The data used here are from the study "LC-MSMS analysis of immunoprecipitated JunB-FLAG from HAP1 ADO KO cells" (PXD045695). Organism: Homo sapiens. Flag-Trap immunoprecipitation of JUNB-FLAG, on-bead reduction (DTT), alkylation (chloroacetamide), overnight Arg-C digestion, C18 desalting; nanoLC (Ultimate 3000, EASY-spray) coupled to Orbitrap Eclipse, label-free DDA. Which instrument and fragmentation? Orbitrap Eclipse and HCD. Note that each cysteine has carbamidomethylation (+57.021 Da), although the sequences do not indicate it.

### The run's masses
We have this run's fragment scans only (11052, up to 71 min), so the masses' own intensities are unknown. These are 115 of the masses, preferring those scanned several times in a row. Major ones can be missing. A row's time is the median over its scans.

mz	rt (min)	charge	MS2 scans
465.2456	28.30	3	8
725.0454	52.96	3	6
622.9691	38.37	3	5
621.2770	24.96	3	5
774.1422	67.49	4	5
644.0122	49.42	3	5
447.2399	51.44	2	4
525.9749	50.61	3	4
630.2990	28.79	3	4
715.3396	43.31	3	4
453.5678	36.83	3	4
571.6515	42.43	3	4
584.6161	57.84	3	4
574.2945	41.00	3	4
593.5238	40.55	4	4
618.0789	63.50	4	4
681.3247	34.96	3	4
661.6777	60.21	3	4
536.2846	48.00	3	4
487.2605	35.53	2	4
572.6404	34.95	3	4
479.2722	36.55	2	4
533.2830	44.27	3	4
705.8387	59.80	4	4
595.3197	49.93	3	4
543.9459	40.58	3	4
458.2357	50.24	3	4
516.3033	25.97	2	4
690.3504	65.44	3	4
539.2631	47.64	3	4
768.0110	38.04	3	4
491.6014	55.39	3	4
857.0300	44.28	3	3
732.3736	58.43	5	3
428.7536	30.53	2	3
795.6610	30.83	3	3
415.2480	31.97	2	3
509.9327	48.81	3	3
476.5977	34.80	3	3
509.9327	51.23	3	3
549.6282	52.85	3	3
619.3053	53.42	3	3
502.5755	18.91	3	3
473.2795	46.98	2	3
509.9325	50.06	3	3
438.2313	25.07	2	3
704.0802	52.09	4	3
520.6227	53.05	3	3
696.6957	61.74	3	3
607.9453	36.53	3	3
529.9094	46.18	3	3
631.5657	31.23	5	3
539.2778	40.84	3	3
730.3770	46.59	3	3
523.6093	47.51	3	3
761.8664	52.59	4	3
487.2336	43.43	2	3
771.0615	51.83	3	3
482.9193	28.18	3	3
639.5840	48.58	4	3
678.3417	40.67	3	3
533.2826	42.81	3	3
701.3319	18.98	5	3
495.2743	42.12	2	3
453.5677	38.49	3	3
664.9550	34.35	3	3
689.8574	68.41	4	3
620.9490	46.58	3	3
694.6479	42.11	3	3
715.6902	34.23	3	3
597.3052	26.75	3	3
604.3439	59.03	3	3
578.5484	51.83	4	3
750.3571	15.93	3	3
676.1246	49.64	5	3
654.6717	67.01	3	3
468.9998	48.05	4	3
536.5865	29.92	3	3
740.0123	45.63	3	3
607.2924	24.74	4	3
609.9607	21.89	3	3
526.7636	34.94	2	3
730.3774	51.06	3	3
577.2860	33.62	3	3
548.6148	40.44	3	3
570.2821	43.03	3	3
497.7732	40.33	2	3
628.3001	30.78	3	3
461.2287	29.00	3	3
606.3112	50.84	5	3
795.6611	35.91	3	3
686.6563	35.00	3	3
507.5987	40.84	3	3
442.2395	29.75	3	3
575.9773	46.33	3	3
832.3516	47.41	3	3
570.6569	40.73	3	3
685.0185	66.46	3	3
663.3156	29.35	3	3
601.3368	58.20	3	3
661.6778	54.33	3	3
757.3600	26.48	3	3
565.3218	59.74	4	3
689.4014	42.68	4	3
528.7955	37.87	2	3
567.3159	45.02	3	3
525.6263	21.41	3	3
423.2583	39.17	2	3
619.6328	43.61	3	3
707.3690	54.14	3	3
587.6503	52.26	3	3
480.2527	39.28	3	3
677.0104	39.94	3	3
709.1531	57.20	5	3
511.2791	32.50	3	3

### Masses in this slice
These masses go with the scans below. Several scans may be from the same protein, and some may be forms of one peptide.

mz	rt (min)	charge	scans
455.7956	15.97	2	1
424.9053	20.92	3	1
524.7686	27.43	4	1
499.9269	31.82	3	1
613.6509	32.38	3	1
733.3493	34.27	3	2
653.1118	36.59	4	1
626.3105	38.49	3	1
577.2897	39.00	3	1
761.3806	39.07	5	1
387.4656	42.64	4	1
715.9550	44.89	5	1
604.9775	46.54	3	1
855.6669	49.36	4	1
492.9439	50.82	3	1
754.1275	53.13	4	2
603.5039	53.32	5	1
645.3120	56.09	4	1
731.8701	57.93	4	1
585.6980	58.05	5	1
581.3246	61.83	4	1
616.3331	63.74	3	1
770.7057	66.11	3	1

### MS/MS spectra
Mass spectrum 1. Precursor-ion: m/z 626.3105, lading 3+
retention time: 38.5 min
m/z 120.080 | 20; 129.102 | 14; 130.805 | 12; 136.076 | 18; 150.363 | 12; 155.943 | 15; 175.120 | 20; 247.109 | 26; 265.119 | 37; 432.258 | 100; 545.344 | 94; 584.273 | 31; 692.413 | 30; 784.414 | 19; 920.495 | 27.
Ions assigned: 120.080: F immonium, 136.076: Y immonium, 175.120: y1, 265.119: a2, 432.258: y4, 545.344: y5, 692.413: y6, 920.495: y8
Leading candidate: EYGSKYTQNNFITGVR (90%)
Protein: Proton-coupled zinc antiporter SLC30A9, mitochondrial (SLC30A9, Q6PML9)

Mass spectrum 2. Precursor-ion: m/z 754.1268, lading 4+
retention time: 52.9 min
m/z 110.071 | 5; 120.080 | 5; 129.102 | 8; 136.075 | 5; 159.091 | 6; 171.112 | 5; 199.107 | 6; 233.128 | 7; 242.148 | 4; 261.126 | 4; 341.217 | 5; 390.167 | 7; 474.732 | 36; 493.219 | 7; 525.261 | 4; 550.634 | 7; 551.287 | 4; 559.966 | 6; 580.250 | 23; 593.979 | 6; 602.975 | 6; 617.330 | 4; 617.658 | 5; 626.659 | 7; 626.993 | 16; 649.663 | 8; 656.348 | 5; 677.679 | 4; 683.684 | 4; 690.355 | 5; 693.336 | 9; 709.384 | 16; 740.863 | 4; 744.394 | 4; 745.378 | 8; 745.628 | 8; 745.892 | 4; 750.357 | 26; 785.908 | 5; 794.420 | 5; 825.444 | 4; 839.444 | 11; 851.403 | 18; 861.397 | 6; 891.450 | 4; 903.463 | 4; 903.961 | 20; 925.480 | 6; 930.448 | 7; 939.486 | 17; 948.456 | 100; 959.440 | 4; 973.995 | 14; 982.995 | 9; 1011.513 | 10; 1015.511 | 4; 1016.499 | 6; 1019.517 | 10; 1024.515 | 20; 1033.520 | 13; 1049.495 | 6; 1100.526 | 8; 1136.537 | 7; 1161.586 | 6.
Ions assigned: 120.080: b2-NH3++, 136.075: Y immonium, 171.112: internal GI, 199.107: internal TP, 233.128: internal PY-CO, 261.126: internal PY, 390.167: internal PYE, 474.732: y9++, 493.219: y4, 525.261: y10++, 559.966: b13+++, 580.250: y5, 602.975: b14+++, 626.659: b15+++, 656.348: b5, 693.336: y6, 709.384: b11++, 750.357: y7, 839.444: b13++, 851.403: y8, 903.961: b14++, 930.448: y9-H2O, 939.486: b15++, 948.456: y9, 973.995: b16-H2O++, 982.995: b16++, 1024.515: b17-H2O++, 1033.520: b17++, 1049.495: y10, 1136.537: y11
Leading candidate: RVERDILKEMFPYEASTPTGISASCR (90%)
Protein: Lamina-associated polypeptide 2, isoforms beta/gamma (TMPO, P42167)

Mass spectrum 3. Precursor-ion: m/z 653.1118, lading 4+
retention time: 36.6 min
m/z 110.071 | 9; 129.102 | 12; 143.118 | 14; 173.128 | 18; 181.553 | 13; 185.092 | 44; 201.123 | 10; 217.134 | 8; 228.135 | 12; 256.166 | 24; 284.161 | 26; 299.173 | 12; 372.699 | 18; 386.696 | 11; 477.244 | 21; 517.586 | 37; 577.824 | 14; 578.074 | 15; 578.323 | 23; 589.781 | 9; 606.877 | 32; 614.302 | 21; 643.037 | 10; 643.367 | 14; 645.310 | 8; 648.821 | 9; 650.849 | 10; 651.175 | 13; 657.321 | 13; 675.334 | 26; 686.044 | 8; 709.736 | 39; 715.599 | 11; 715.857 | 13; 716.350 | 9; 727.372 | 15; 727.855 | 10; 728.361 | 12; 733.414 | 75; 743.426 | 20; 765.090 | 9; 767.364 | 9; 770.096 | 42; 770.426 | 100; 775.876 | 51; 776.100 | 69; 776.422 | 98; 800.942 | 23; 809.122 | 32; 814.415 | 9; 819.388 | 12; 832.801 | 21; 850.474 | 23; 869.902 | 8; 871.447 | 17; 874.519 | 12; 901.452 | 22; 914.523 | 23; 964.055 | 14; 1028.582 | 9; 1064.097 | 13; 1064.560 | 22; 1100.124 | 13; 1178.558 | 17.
Ions assigned: no ion series assigned
Leading candidate: unassigned
A peptide near this m/z would explain some peaks: SLSKGDSPVTSPFQNYSSIHSQSR (4+, m/z 653.07): 201.123: b2, 477.244: y4, 614.302: y5, 675.334: b7, 814.415: y7, 871.447: b9, 901.452: y8, 1178.558: y10

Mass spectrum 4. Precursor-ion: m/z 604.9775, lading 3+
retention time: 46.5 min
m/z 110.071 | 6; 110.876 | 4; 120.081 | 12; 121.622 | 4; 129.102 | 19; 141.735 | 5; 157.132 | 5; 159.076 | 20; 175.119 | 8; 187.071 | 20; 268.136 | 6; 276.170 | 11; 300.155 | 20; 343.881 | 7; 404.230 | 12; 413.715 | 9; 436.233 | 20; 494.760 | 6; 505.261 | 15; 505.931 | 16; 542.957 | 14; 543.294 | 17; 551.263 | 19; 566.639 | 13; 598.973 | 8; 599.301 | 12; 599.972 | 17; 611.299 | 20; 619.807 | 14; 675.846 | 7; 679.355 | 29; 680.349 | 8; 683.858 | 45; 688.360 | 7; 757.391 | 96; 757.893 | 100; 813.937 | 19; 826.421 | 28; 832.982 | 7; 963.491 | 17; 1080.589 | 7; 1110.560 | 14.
Ions assigned: 110.071: H immonium, 120.081: F immonium, 159.076: a2, 175.119: y1, 187.071: b2, 276.170: internal FK, 300.155: b3, 404.230: internal FKQ, 413.715: y6++, 436.233: y3, 505.261: y11+++, 542.957: y12+++, 543.294: y12+++ isotope, 551.263: y4, 566.639: y13+++, 598.973: precursor-H2O+++, 599.301: precursor-NH3+++, 611.299: y9-NH3++, 619.807: y9++, 679.355: y5, 680.349: b11-H2O++, 683.858: y10++, 757.391: y11++, 757.893: y11++ isotope, 813.937: y12++, 826.421: y6, 963.491: y7, 1110.560: y8
Leading candidate: DAIFKQFHFKDFNR (99%)
Protein: Pterin-4-alpha-carbinolamine dehydratase (PCBD1, P61457)

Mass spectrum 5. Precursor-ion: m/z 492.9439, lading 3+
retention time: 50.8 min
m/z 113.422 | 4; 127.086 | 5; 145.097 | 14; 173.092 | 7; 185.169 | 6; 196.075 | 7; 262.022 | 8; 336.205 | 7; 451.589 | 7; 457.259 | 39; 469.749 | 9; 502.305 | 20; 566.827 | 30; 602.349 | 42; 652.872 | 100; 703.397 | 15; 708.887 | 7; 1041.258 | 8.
Ions assigned: 145.097: a2, 173.092: b2, 502.305: y8++, 566.827: y9++, 602.349: y10++, 652.872: y11++, 703.397: y12++
Leading candidate: ATTAELLREGFLR (90%)
Protein: Mitogen-activated protein kinase kinase kinase 15 (MAP3K15, Q6ZN16)

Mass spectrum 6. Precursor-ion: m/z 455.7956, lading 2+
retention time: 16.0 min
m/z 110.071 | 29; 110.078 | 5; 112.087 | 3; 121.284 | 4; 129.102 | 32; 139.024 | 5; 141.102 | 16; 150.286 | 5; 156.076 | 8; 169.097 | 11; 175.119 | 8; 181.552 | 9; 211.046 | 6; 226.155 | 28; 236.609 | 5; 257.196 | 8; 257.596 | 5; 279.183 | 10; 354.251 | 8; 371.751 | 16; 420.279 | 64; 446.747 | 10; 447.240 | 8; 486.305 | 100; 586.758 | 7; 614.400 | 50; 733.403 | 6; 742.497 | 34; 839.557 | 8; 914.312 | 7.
Ions assigned: 112.087: R-NH3 immonium, 141.102: a2, 169.097: b2, 175.119: y1, 226.155: internal PK, 257.196: internal KK, 279.183: b3-H2O, 354.251: internal PKK, 371.751: y6++, 420.279: y7++, 486.305: y4, 614.400: y5, 742.497: y6, 839.557: y7
Leading candidate: APKKPLTR (99%)
Protein: Lamina-associated polypeptide 2, isoforms beta/gamma (TMPO, P42167)

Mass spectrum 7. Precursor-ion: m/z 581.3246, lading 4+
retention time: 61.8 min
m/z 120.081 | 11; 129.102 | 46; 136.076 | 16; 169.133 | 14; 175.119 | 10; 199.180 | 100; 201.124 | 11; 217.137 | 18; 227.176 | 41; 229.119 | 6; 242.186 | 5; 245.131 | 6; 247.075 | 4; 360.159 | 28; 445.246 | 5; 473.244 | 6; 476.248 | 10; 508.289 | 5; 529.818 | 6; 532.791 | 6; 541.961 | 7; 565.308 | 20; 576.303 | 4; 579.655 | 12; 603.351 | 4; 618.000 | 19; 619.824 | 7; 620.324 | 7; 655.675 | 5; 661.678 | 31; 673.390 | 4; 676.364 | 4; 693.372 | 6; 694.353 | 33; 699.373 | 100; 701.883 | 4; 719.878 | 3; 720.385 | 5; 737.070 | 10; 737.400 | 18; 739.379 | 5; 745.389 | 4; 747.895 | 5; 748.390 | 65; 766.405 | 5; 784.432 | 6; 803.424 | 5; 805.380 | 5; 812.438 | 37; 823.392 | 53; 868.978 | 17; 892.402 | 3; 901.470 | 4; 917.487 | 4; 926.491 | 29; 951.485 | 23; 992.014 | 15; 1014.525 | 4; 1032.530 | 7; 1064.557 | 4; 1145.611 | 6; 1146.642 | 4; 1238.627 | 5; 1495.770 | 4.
Ions assigned: 136.076: Y immonium, 175.119: y1, 199.180: a2, 201.124: internal SL, 217.137: internal LM-CO, 227.176: b2, 229.119: internal DL, 242.186: internal LK, 245.131: internal LM, 247.075: internal MD, 360.159: internal LMD, 473.244: internal ILMD, 476.248: y8++, 508.289: y4, 532.791: y9++, 541.961: y15+++, 565.308: y5, 576.303: y10++, 579.655: y16+++, 618.000: y17+++, 619.824: y11++, 620.324: y11++ isotope, 661.678: y18+++, 676.364: y12++, 694.353: y6, 699.373: y19+++, 719.878: y13++, 720.385: y13++ isotope, 737.070: y20+++, 737.400: y20+++ isotope, 739.379: y14-H2O++, 748.390: y14++, 803.424: y15-H2O++, 805.380: y7-H2O, 812.438: y15++, 823.392: y7, 868.978: y16++, 917.487: y17-H2O++, 926.491: y17++, 951.485: y8, 992.014: y18++, 1238.627: y11, 1495.770: y14
Leading candidate: LILMDLKGSLSSLKEEGGLYR (99%)
Protein: Protein misato homolog 1 (MSTO1, Q9BUK6)

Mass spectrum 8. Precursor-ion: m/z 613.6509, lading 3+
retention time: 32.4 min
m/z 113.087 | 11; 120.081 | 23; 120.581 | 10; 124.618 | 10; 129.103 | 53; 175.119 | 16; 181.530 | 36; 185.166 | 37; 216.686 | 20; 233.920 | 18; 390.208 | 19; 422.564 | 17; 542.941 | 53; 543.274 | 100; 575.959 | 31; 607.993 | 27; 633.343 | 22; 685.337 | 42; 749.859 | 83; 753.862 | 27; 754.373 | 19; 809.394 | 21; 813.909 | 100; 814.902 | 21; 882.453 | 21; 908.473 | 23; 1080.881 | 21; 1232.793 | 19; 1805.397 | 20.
Ions assigned: 120.081: F immonium, 175.119: y1, 185.166: a2, 390.208: y3, 542.941: y13+++, 543.274: y13+++ isotope, 607.993: precursor-NH3+++, 633.343: y5, 685.337: y11++, 749.859: y12++, 813.909: y13++, 908.473: y7
Leading candidate: LVKEAFNEFQKDQSR (99%)
Protein: Phosphorylase b kinase regulatory subunit beta (PHKB, Q93100)

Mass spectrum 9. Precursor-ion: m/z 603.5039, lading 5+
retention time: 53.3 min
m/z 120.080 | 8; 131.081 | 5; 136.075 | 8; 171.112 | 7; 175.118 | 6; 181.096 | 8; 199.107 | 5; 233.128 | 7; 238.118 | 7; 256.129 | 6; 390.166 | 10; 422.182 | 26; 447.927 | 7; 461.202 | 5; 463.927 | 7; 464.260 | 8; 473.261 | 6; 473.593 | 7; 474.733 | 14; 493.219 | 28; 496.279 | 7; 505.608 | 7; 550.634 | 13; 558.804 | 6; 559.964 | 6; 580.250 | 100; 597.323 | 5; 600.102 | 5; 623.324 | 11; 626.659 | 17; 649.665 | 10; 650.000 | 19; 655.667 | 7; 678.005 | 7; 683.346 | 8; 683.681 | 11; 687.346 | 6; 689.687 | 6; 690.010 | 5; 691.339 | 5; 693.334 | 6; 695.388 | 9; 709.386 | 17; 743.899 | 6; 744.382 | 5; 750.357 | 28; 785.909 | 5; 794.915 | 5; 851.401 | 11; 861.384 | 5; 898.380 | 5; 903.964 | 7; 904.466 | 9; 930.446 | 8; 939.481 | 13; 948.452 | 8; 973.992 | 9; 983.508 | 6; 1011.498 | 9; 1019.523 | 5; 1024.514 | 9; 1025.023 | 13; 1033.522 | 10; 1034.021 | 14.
Same neutral mass as scan 2, at another charge and at about the same time. Recurring here: that scan's b17++, y4, y5, y6, y7, y8, y9 and y9++.
Ions assigned: 120.080: b2-NH3++, 136.075: Y immonium, 171.112: internal GI, 175.118: y1, 181.096: internal TP-H2O, 199.107: internal TP, 238.118: internal PTG-H2O, 256.129: internal PTG, 390.166: internal PYE, 422.182: y3, 461.202: internal PYEA, 473.261: b11+++, 473.593: b11+++ isotope, 474.733: y9++, 493.219: y4, 505.608: b12+++, 559.964: b13+++, 580.250: y5, 600.102: precursor-NH3^5, 626.659: b15+++, 655.667: b16+++, 693.334: y6, 709.386: b11++, 750.357: y7, 851.401: y8, 903.964: b14++, 904.466: b14++ isotope, 930.446: y9-H2O, 939.481: b15++, 948.452: y9, 973.992: b16-H2O++, 1024.514: b17-H2O++, 1025.023: b17-H2O++ isotope, 1033.522: b17++, 1034.021: b17++ isotope
Leading candidate: RVERDILKEMFPYEASTPTGISASCR (99%)
Protein: Lamina-associated polypeptide 2, isoforms beta/gamma (TMPO, P42167)

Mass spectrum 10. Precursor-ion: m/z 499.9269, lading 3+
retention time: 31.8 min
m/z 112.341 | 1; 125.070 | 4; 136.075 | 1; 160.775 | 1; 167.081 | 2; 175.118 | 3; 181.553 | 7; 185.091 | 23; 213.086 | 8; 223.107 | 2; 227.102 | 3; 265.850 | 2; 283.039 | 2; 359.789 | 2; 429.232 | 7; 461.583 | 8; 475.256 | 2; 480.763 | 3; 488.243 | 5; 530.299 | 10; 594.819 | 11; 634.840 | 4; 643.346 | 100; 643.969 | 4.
Ions assigned: 175.118: y1, 185.091: a2, 213.086: b2, 227.102: internal PE, 429.232: y11+++, 461.583: y12+++, 475.256: y4, 480.763: y8++, 530.299: y9++, 594.819: y10++, 634.840: y11-NH3++, 643.346: y11++
Leading candidate: DPPEVSLREATQR (99%)
Protein: Fucose-1-phosphate guanylyltransferase (FPGT, O14772) (or a close relative)

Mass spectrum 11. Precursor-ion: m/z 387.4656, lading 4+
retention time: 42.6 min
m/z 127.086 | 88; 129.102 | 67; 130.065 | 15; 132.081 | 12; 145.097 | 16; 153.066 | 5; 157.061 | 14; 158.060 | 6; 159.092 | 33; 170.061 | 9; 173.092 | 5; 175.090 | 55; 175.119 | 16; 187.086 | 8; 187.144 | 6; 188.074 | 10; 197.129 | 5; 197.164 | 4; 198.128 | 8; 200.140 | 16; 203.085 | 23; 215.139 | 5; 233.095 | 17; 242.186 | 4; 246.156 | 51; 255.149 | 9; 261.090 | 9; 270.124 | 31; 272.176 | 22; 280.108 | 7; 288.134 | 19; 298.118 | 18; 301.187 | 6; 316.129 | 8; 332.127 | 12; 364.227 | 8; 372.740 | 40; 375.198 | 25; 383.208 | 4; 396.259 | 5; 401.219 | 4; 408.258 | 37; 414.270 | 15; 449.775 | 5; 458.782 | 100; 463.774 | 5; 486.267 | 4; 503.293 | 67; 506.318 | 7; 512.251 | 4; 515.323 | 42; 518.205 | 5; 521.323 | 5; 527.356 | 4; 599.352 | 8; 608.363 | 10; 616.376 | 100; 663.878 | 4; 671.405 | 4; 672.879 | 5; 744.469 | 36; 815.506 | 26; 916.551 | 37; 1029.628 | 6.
Ions assigned: 145.097: internal TA-CO, 159.092: W immonium, 173.092: internal TA, 175.090: a2, 175.119: y1, 187.144: internal IT-CO, 197.129: internal IT-H2O, 200.140: internal AK, 203.085: b2, 215.139: internal IT, 233.095: internal ME-CO, 242.186: internal KL, 246.156: y2, 261.090: internal ME, 288.134: internal EW-CO, 298.118: internal EW-H2O, 301.187: internal TAK, 316.129: internal EW, 332.127: b3, 364.227: y6-NH3++, 372.740: y6++, 375.198: y3, 383.208: precursor-NH3++++, 401.219: internal WIT, 408.258: y7++, 414.270: internal ITAK, 449.775: y8-H2O++, 458.782: y8++, 486.267: y4-NH3, 503.293: y4, 506.318: y9-H2O++, 515.323: y9++, 518.205: b4, 599.352: y5-NH3, 608.363: y10++, 616.376: y5, 663.878: y11-H2O++, 672.879: y11++, 744.469: y6, 815.506: y7, 916.551: y8
Leading candidate: AMEWITAKLKEAR (99%)
Protein: ATP-dependent 6-phosphofructokinase, platelet type (PFKP, Q01813)

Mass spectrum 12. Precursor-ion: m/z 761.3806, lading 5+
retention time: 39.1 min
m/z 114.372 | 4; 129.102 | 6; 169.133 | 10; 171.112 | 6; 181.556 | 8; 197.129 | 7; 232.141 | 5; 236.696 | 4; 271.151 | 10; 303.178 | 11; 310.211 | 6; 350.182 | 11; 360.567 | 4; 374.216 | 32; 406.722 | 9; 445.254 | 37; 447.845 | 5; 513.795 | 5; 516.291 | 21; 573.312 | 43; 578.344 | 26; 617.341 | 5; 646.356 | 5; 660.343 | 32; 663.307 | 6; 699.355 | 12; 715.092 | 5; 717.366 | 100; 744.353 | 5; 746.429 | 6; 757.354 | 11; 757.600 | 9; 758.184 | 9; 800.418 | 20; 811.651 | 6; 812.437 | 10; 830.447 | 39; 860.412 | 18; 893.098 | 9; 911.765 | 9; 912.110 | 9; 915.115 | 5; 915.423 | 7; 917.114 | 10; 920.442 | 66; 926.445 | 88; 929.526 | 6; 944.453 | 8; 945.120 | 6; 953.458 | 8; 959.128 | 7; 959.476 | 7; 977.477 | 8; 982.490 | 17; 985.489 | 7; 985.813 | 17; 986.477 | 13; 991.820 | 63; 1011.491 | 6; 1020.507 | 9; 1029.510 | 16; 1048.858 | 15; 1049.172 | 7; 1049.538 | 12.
Ions assigned: 169.133: internal PV-CO, 171.112: internal LG, 197.129: internal PV, 232.141: y2, 271.151: b2, 303.178: y3, 310.211: internal PVL, 350.182: y9-H2O++, 374.216: y4, 406.722: y10-H2O++, 445.254: y5, 513.795: y12++, 516.291: y6, 573.312: y7, 578.344: b5, 617.341: b12++, 660.343: y8, 699.355: y9-H2O, 717.366: y9, 746.429: b7, 800.418: b16++, 812.437: y10-H2O, 830.447: y10, 860.412: b24+++, 926.445: b26+++, 929.526: y11, 985.489: y20++, 991.820: b28+++, 1029.510: b29+++
Leading candidate: NRPPLPAGTNSKGPPDFSSDEEREPTPVLGSGAAAAGR (90%)
Protein: Lamina-associated polypeptide 2, isoforms beta/gamma (TMPO, P42167)

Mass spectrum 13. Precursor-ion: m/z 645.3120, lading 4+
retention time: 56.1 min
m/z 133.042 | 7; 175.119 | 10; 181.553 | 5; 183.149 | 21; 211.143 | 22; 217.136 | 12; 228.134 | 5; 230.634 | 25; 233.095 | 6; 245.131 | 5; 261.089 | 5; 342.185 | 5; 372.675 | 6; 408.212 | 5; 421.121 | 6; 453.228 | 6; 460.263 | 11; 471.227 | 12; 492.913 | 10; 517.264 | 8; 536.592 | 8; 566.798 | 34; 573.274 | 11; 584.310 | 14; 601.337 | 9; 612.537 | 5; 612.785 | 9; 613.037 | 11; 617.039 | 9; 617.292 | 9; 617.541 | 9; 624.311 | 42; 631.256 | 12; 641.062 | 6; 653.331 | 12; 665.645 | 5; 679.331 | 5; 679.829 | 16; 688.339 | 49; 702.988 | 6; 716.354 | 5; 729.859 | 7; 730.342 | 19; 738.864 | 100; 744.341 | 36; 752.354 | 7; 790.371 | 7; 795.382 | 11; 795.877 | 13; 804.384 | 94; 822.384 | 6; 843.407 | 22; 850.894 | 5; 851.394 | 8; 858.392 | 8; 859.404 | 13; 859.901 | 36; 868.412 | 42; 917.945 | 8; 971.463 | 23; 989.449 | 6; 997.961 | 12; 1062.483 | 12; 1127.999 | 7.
Ions assigned: 133.042: C(cam) immonium, 175.119: y1, 183.149: a2, 211.143: b2, 217.136: internal LM-CO, 228.134: internal VQ, 230.634: y3++, 233.095: internal MT, 245.131: internal LM, 261.089: internal ME, 342.185: internal PLM, 421.121: internal MEC, 460.263: y3, 471.227: internal PLME, 492.913: y12+++, 517.264: y8++, 536.592: y13+++, 566.798: y9++, 584.310: b5, 617.039: y20++++, 617.292: y20++++ isotope, 617.541: y20++++ 2nd isotope, 624.311: y10++, 631.256: internal PLMEC, 665.645: y16+++, 679.331: y11-H2O++, 679.829: y11-NH3++, 688.339: y11++, 729.859: y12-H2O++, 738.864: y12++, 744.341: b6, 795.382: y13-H2O++, 795.877: y13-NH3++, 804.384: y13++, 822.384: y20+++, 843.407: b7, 859.404: y14-H2O++, 859.901: y14-NH3++, 868.412: y14++, 917.945: y15++, 971.463: b8, 989.449: y16-NH3++, 997.961: y16++, 1062.483: y17++, 1127.999: y18++
Leading candidate: LPLMECVQMTQDVQKAMDERR (99%)
Protein: ATP-dependent 6-phosphofructokinase, platelet type (PFKP, Q01813)

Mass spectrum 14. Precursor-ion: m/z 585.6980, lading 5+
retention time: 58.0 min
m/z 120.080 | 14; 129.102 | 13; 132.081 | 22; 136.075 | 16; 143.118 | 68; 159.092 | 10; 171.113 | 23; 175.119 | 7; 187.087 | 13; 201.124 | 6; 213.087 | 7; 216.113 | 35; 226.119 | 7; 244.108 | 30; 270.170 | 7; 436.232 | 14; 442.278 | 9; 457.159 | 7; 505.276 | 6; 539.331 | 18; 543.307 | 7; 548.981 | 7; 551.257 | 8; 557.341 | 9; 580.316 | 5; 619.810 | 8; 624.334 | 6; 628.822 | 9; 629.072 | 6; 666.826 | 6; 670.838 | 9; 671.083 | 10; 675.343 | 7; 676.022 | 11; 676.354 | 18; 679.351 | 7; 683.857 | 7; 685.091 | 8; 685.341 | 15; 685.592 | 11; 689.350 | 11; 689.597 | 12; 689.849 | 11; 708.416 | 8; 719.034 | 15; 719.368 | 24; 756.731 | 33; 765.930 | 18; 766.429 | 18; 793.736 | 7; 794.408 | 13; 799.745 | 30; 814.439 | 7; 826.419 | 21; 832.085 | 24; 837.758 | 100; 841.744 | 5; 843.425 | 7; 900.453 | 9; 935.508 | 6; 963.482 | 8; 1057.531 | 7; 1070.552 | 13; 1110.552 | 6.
Relative to scan 4, the neutral mass is about 1111.54 Da heavier. The peaks in common include that scan's y3, y4, y5, y6, y7, y8, y9++ and y10++.
Ions assigned: 120.080: F immonium, 143.118: a2, 159.092: W immonium, 171.113: b2, 175.119: y1, 216.113: internal GW-CO, 244.108: internal GW, 436.232: y3, 551.257: y4, 619.810: y9++, 675.343: y10-NH3++, 676.022: y16+++, 676.354: y16+++ isotope, 679.351: y5, 683.857: y10++, 719.034: y17+++, 719.368: y17+++ isotope, 756.731: y18+++, 799.745: y19+++, 826.419: y6, 837.758: y20+++, 963.482: y7, 1110.552: y8
Leading candidate: AVGWNELEGRDAIFKQFHFKDFNR (99%)
Protein: Pterin-4-alpha-carbinolamine dehydratase (PCBD1, P61457)

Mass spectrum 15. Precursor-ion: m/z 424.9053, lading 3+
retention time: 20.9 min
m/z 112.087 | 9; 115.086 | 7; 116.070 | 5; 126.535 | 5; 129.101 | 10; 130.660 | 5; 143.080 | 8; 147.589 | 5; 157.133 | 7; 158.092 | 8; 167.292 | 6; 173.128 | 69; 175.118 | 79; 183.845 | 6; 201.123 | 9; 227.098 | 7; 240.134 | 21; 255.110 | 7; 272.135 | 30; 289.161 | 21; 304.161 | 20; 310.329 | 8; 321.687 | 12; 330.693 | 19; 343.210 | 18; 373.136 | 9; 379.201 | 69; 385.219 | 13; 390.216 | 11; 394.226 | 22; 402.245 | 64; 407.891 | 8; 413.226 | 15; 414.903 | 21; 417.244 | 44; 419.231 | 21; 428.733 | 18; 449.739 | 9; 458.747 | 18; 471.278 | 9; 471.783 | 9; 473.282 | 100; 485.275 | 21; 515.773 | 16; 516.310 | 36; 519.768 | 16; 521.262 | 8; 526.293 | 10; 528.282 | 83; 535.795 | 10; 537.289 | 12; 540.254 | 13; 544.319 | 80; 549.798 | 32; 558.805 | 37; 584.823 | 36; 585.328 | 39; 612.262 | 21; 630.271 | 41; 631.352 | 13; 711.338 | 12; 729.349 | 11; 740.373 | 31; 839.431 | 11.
Ions assigned: 112.087: R-NH3 immonium, 158.092: y1-NH3, 173.128: a2, 175.118: y1, 201.123: b2, 272.135: internal RD, 304.161: y2, 321.687: b5++, 379.201: b6++, 385.219: y6-H2O++, 394.226: y6++, 417.244: y3, 419.231: precursor-NH3+++, 428.733: b7++, 449.739: y7-H2O++, 458.747: y7++, 485.275: b8++, 516.310: y4, 528.282: y8-NH3++, 549.798: b9++, 584.823: y9-NH3++, 585.328: y9-NH3++ isotope, 740.373: b6-NH3, 839.431: b7-NH3
Leading candidate: SLRERDVLER (99%)
Protein: AMP deaminase 2 (AMPD2, Q01433)
Probably mixed in: EKAEGDVAALNR (3+, m/z 424.89): 289.161: y2, 402.245: y3, 473.282: y4, 544.319: y5, 630.271: b6

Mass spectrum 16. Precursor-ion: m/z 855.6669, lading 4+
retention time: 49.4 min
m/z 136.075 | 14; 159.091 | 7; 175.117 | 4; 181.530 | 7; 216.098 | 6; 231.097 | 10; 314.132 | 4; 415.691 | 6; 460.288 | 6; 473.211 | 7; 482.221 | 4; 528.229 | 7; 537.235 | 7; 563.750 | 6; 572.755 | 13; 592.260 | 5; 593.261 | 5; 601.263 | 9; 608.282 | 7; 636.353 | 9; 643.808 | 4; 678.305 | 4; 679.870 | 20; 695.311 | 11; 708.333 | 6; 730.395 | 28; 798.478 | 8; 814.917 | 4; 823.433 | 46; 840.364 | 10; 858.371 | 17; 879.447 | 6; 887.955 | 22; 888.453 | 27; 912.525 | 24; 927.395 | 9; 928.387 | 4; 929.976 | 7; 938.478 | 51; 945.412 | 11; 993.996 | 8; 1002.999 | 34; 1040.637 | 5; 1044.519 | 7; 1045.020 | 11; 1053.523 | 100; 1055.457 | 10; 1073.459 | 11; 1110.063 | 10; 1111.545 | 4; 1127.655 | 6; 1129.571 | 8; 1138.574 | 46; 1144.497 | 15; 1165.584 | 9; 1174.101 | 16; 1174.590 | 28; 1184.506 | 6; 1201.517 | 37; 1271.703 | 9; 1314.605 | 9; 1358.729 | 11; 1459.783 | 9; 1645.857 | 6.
Ions assigned: 136.075: Y immonium, 159.091: W immonium, 175.117: y1, 216.098: internal QS, 231.097: internal TE, 460.288: y4, 473.211: b8++, 528.229: b9-H2O++, 537.235: b9++, 563.750: b10-H2O++, 572.755: b10++, 592.260: b11-H2O++, 601.263: b11++, 608.282: b5, 636.353: y13++, 679.870: y14++, 695.311: b6, 708.333: b13++, 730.395: y15++, 798.478: y7, 814.917: y16-NH3++, 823.433: y16++, 840.364: b7-H2O, 858.371: b7, 879.447: y17-NH3++, 887.955: y17++, 888.453: y17++ isotope, 912.525: y9, 927.395: b8-H2O, 928.387: b8-NH3, 929.976: y18-NH3++, 938.478: y18++, 945.412: b8, 993.996: y19-H2O++, 1002.999: y19++, 1044.519: y20-H2O++, 1045.020: y20-NH3++, 1053.523: y20++, 1055.457: b9-H2O, 1073.459: b9, 1110.063: y21++, 1127.655: y11, 1129.571: y22-H2O++, 1138.574: y22++, 1144.497: b10, 1165.584: y23-NH3++, 1174.101: y23++, 1184.506: b11-NH3, 1201.517: b11, 1271.703: y13, 1314.605: b12, 1358.729: y14, 1459.783: y15, 1645.857: y16
Leading candidate: VEHNQSYSQAGITETEWTSGSSKGGPLQALTR (99%)
Protein: Lamina-associated polypeptide 2, isoforms beta/gamma (TMPO, P42167)

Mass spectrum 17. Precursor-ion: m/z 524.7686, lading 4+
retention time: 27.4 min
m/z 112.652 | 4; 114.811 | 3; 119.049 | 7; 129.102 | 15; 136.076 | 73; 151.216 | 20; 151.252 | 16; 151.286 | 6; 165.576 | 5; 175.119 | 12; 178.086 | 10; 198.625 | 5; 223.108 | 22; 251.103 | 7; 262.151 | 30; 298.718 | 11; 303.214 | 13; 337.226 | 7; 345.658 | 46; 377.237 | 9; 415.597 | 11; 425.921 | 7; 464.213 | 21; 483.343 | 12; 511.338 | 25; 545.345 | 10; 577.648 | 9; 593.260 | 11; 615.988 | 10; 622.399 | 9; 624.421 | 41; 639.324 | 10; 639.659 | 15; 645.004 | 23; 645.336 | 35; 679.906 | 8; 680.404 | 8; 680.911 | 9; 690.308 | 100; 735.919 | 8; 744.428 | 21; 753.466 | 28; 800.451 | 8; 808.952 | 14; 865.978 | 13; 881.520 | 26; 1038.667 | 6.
Ions assigned: 136.076: Y immonium, 175.119: y1, 223.108: a2, 251.103: b2, 303.214: y2, 337.226: y5++, 545.345: y4, 577.648: y14+++, 615.988: y15+++, 622.399: y10++, 645.004: y16+++, 645.336: y16+++ isotope, 679.906: y11++, 680.404: y11++ isotope, 680.911: y11++ 2nd isotope, 735.919: y12-NH3++, 744.428: y12++, 808.952: y13++, 865.978: y14++
Leading candidate: YSDNEEDSKIELKLEKR (99%)
Protein: Lamina-associated polypeptide 2, isoforms beta/gamma (TMPO, P42167)
Probably mixed in: LRQLLEQPESDSR (3+, m/z 524.28): 262.151: y2, 464.213: y4, 511.338: b4, 624.421: b5, 690.308: y6, 753.466: b6, 881.520: b7

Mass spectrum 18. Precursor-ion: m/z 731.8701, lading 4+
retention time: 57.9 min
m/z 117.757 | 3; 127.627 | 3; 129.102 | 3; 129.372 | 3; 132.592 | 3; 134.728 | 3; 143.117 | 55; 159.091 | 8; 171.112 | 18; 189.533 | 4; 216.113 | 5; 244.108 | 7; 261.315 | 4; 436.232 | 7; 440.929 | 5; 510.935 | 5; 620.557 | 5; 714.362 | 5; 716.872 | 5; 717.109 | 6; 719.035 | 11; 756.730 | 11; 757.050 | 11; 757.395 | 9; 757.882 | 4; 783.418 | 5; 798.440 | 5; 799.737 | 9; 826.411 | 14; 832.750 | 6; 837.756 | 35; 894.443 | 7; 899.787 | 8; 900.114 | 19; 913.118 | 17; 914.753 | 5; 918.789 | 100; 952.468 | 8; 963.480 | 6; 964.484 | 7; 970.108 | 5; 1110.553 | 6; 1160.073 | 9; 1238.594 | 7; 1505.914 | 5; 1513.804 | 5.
The same neutral mass as scan 14, at another charge and at about the same time. The peaks in common include scan 14's y3, y6, y7, y8, y17+++, y18+++, y19+++ and y20+++.
Ions assigned: 143.117: a2, 159.091: W immonium, 171.112: b2, 216.113: internal GW-CO, 244.108: internal GW, 436.232: y3, 719.035: y17+++, 756.730: y18+++, 757.395: y11++, 799.737: y19+++, 826.411: y6, 837.756: y20+++, 899.787: y21+++, 900.114: y21+++ isotope, 918.789: y22+++, 963.480: y7, 964.484: y7 isotope, 1110.553: y8, 1238.594: y9
Leading candidate: AVGWNELEGRDAIFKQFHFKDFNR (99%)
Protein: Pterin-4-alpha-carbinolamine dehydratase (PCBD1, P61457)

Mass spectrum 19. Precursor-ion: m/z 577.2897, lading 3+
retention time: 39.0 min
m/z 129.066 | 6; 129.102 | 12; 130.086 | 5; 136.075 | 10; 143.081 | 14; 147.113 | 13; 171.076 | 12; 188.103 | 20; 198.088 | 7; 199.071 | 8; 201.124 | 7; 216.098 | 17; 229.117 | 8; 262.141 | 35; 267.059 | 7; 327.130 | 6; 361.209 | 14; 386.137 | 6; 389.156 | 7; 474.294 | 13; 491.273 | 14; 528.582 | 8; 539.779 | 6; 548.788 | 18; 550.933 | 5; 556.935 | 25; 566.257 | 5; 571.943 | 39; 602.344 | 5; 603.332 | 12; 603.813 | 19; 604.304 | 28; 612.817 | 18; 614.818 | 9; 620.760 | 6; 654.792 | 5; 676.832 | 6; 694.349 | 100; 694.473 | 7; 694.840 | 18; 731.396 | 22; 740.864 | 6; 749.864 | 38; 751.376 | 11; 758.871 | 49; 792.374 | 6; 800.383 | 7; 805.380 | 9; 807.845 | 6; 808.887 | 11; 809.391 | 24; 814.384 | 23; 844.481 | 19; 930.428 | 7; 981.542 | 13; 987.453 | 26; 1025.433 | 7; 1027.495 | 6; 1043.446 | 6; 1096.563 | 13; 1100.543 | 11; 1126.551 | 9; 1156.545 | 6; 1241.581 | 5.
Ions assigned: 201.124: a2, 229.117: b2, 604.304: y5, 614.818: y11++, 694.840: y12++, 751.376: y13++, 800.383: y14-NH3++, 808.887: y14++, 930.428: y8, 987.453: y9, 1100.543: y10, 1126.551: b10
Leading candidate: LDLCKLGPNDNDTVR (99%)
Protein: E3 ubiquitin-protein ligase SMURF2 (SMURF2, Q9HAU4)

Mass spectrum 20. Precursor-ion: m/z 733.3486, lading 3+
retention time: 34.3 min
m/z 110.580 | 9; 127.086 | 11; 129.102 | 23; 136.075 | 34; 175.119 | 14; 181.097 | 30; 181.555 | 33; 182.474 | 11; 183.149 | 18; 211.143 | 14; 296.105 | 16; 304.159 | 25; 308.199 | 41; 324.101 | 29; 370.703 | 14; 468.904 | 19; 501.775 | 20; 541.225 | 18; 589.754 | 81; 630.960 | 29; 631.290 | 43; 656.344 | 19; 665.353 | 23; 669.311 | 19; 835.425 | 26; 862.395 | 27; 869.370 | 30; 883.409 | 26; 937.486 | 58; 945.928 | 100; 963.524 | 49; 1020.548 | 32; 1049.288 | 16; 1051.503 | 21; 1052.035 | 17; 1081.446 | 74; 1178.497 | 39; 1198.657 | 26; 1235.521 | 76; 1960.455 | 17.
Ions assigned: 175.119: y1, 183.149: internal PL-CO, 211.143: internal PL, 304.159: y2, 308.199: b3, 501.775: b11-H2O++, 541.225: y9++, 589.754: y10++, 656.344: b14-H2O++, 665.353: b14++, 835.425: b9, 869.370: y7, 883.409: b18++, 945.928: y18++, 963.524: b10, 1020.548: b11, 1081.446: y9, 1178.497: y10, 1235.521: y11
Leading candidate: PPLPAGTNSKGPPDFSSDEER (90%)
Protein: Lamina-associated polypeptide 2, isoforms beta/gamma (TMPO, P42167)

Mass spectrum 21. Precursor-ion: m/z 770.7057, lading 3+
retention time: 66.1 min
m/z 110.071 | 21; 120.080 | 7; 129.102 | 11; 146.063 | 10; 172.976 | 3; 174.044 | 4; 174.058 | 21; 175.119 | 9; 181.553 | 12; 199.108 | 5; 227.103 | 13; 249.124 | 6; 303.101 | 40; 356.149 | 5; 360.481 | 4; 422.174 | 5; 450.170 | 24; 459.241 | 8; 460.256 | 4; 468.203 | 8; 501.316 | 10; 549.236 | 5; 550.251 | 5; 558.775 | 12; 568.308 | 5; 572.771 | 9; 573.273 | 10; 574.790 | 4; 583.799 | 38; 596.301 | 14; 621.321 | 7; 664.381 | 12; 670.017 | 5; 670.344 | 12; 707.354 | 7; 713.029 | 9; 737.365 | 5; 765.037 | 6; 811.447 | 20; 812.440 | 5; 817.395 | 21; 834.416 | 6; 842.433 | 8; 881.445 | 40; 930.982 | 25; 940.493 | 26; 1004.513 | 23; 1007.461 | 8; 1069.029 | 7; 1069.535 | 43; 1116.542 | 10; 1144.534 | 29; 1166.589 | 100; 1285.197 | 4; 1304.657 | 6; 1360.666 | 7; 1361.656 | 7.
Ions assigned: 110.071: H immonium, 120.080: F immonium, 146.063: a1, 174.058: b1, 175.119: y1, 199.108: internal PE-CO, 227.103: internal PE, 303.101: b2, 356.149: internal PEE, 422.174: a3, 450.170: b3, 459.241: internal KCLG, 468.203: internal CLGH, 501.316: y4, 549.236: b4, 572.771: b9++, 573.273: b9++ isotope, 574.790: y9-H2O++, 583.799: y9++, 664.381: y5, 713.029: y17+++, 765.037: precursor-NH3+++, 811.447: y6, 817.395: y13++, 881.445: y14++, 930.982: y15++, 940.493: y7, 1004.513: y16++, 1007.461: b8, 1069.029: y17++, 1069.535: y8, 1116.542: a9, 1144.534: b9, 1166.589: y9, 1360.666: y11
Leading candidate: [+42.0106]-MEFVKCLGHPEEFYNLVR (99%)
Protein: Squalene synthase (FDFT1, P37268)

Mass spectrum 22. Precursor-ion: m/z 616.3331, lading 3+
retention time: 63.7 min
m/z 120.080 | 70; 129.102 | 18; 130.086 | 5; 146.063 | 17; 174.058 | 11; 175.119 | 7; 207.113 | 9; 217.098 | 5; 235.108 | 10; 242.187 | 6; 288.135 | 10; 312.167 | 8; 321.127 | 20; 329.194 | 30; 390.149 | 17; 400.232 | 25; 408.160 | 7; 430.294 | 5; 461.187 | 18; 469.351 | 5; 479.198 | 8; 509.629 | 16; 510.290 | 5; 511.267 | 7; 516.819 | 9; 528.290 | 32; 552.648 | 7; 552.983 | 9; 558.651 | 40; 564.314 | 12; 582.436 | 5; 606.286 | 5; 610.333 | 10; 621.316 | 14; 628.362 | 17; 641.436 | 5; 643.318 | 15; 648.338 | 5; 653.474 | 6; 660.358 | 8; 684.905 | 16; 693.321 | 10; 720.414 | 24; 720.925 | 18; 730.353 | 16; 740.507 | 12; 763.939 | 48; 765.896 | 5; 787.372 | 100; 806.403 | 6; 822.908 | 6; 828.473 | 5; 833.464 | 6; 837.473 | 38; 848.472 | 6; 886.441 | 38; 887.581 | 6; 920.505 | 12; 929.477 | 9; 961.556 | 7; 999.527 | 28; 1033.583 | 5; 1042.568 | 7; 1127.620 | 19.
Ions assigned: 120.080: F immonium, 146.063: a1, 174.058: b1, 175.119: y1, 207.113: internal FS-CO, 217.098: internal FS-H2O, 235.108: internal FS, 242.187: internal LK, 312.167: y3-NH3, 321.127: b2, 329.194: y3, 390.149: b3-H2O, 400.232: y4, 408.160: b3, 461.187: b4-H2O, 469.351: internal KKLV, 479.198: b4, 509.629: y15+++, 511.267: y5-NH3, 528.290: y5, 558.651: y16+++, 564.314: y11++, 610.333: precursor-H2O+++, 628.362: y12++, 643.318: y6, 660.358: b12++, 684.905: y13++, 730.353: y7, 763.939: y15++, 787.372: y8, 828.473: y16-H2O++, 837.473: y16++, 848.472: b7, 886.441: y9, 961.556: b8, 999.527: y10, 1127.620: y11
Leading candidate: [+42.0106]-MFSALKKLVGSDQAPGR (99%)
Protein: Rab-like protein 6 (RABL6, Q3YEC7)

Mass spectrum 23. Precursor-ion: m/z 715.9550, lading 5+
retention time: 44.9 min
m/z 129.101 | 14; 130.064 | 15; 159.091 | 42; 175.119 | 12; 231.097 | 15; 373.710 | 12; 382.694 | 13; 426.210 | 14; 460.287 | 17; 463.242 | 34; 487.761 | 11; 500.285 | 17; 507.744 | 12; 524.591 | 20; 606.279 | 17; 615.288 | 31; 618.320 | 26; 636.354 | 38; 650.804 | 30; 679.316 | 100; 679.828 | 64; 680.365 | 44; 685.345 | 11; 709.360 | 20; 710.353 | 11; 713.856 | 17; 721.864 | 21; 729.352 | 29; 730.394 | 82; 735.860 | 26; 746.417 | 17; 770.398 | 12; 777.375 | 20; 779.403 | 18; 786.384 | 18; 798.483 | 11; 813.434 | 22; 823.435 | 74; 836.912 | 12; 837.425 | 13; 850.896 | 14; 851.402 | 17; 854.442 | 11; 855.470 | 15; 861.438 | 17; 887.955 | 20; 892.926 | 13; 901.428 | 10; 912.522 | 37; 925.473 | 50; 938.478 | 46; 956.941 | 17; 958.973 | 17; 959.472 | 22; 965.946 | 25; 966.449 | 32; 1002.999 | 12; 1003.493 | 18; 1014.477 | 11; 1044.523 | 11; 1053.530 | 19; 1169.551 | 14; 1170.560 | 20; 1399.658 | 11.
Against scan 16, the neutral mass is about 156.10 Da heavier. The peaks in common include that scan's y9, y13++, y15++, y16++, y17++, y18++, y19++ and y20++. Shifted by that mass, divided by the ion's charge: that scan's b6 to 851.402 (b7 here), b7 to 1014.477 (b8 here), b9++ to 615.288 (b10++ here), b10++ to 650.804 (b11++ here), b11++ to 679.316 (b12++ here).
Ions assigned: 159.091: W immonium, 175.119: y1, 231.097: internal TE, 382.694: b6++, 426.210: b7++, 460.287: y4, 507.744: b8++, 524.591: b14+++, 606.279: b10-H2O++, 615.288: b10++, 618.320: b5-H2O, 636.354: y13++, 650.804: b11++, 679.316: b12++, 730.394: y15++, 735.860: b13++, 777.375: b14-H2O++, 786.384: b14++, 798.483: y7, 823.435: y16++, 850.896: b15++, 851.402: b7, 887.955: y17++, 892.926: b16-NH3++, 901.428: b16++, 912.522: y9, 938.478: y18++, 956.941: b17-H2O++, 965.946: b17++, 966.449: b17++ isotope, 1002.999: y19++, 1003.493: y19++ isotope, 1014.477: b8, 1044.523: y20-H2O++, 1053.530: y20++
Leading candidate: RVEHNQSYSQAGITETEWTSGSSKGGPLQALTR (99%)
Protein: Lamina-associated polypeptide 2, isoforms beta/gamma (TMPO, P42167)

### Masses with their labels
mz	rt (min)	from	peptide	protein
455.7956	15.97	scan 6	APKKPLTR	TMPO
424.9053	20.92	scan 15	SLRERDVLER	AMPD2
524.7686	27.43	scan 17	YSDNEEDSKIELKLEKR	TMPO
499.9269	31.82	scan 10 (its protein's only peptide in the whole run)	DPPEVSLREATQR	FPGT (or a close relative) (rests on one peptide)
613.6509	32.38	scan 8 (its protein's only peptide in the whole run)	LVKEAFNEFQKDQSR	PHKB (rests on one peptide)
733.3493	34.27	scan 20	PPLPAGTNSKGPPDFSSDEER	TMPO
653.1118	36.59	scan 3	unknown	-
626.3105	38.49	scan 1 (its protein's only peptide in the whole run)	EYGSKYTQNNFITGVR	SLC30A9 (rests on one peptide)
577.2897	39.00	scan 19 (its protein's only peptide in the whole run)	LDLCKLGPNDNDTVR	SMURF2 (rests on one peptide)
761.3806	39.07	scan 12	NRPPLPAGTNSKGPPDFSSDEEREPTPVLGSGAAAAGR	TMPO
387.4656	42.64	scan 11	AMEWITAKLKEAR	PFKP
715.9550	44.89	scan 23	RVEHNQSYSQAGITETEWTSGSSKGGPLQALTR	TMPO
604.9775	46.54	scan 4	DAIFKQFHFKDFNR	PCBD1
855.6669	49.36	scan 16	VEHNQSYSQAGITETEWTSGSSKGGPLQALTR	TMPO
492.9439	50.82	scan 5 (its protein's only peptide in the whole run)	ATTAELLREGFLR	MAP3K15 (rests on one peptide)
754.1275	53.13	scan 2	RVERDILKEMFPYEASTPTGISASCR	TMPO
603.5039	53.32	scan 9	RVERDILKEMFPYEASTPTGISASCR	TMPO
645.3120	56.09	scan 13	LPLMECVQMTQDVQKAMDERR	PFKP
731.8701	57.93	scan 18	AVGWNELEGRDAIFKQFHFKDFNR	PCBD1
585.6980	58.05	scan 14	AVGWNELEGRDAIFKQFHFKDFNR	PCBD1
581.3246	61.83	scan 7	LILMDLKGSLSSLKEEGGLYR	MSTO1
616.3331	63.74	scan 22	[+42.0106]-MFSALKKLVGSDQAPGR	RABL6
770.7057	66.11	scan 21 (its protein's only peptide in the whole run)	[+42.0106]-MEFVKCLGHPEEFYNLVR	FDFT1 (rests on one peptide)

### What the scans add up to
- Scans 2, 6, 9, 12, 16, 17, 20 and 23: 7 peptides of Lamina-associated polypeptide 2, isoforms beta/gamma (TMPO, P42167). These scans cover residues 49-86, 183-199, 216-248, 321-328 and 339-364 of its 454 residues.
- Scans 4, 14 and 18: 2 peptides of Pterin-4-alpha-carbinolamine dehydratase (PCBD1, P61457). These scans cover residues 22-45 of its 104 residues.
- Scans 11 and 13: 2 peptides of ATP-dependent 6-phosphofructokinase, platelet type (PFKP, Q01813). These scans cover residues 355-375 and 693-705 of its 784 residues.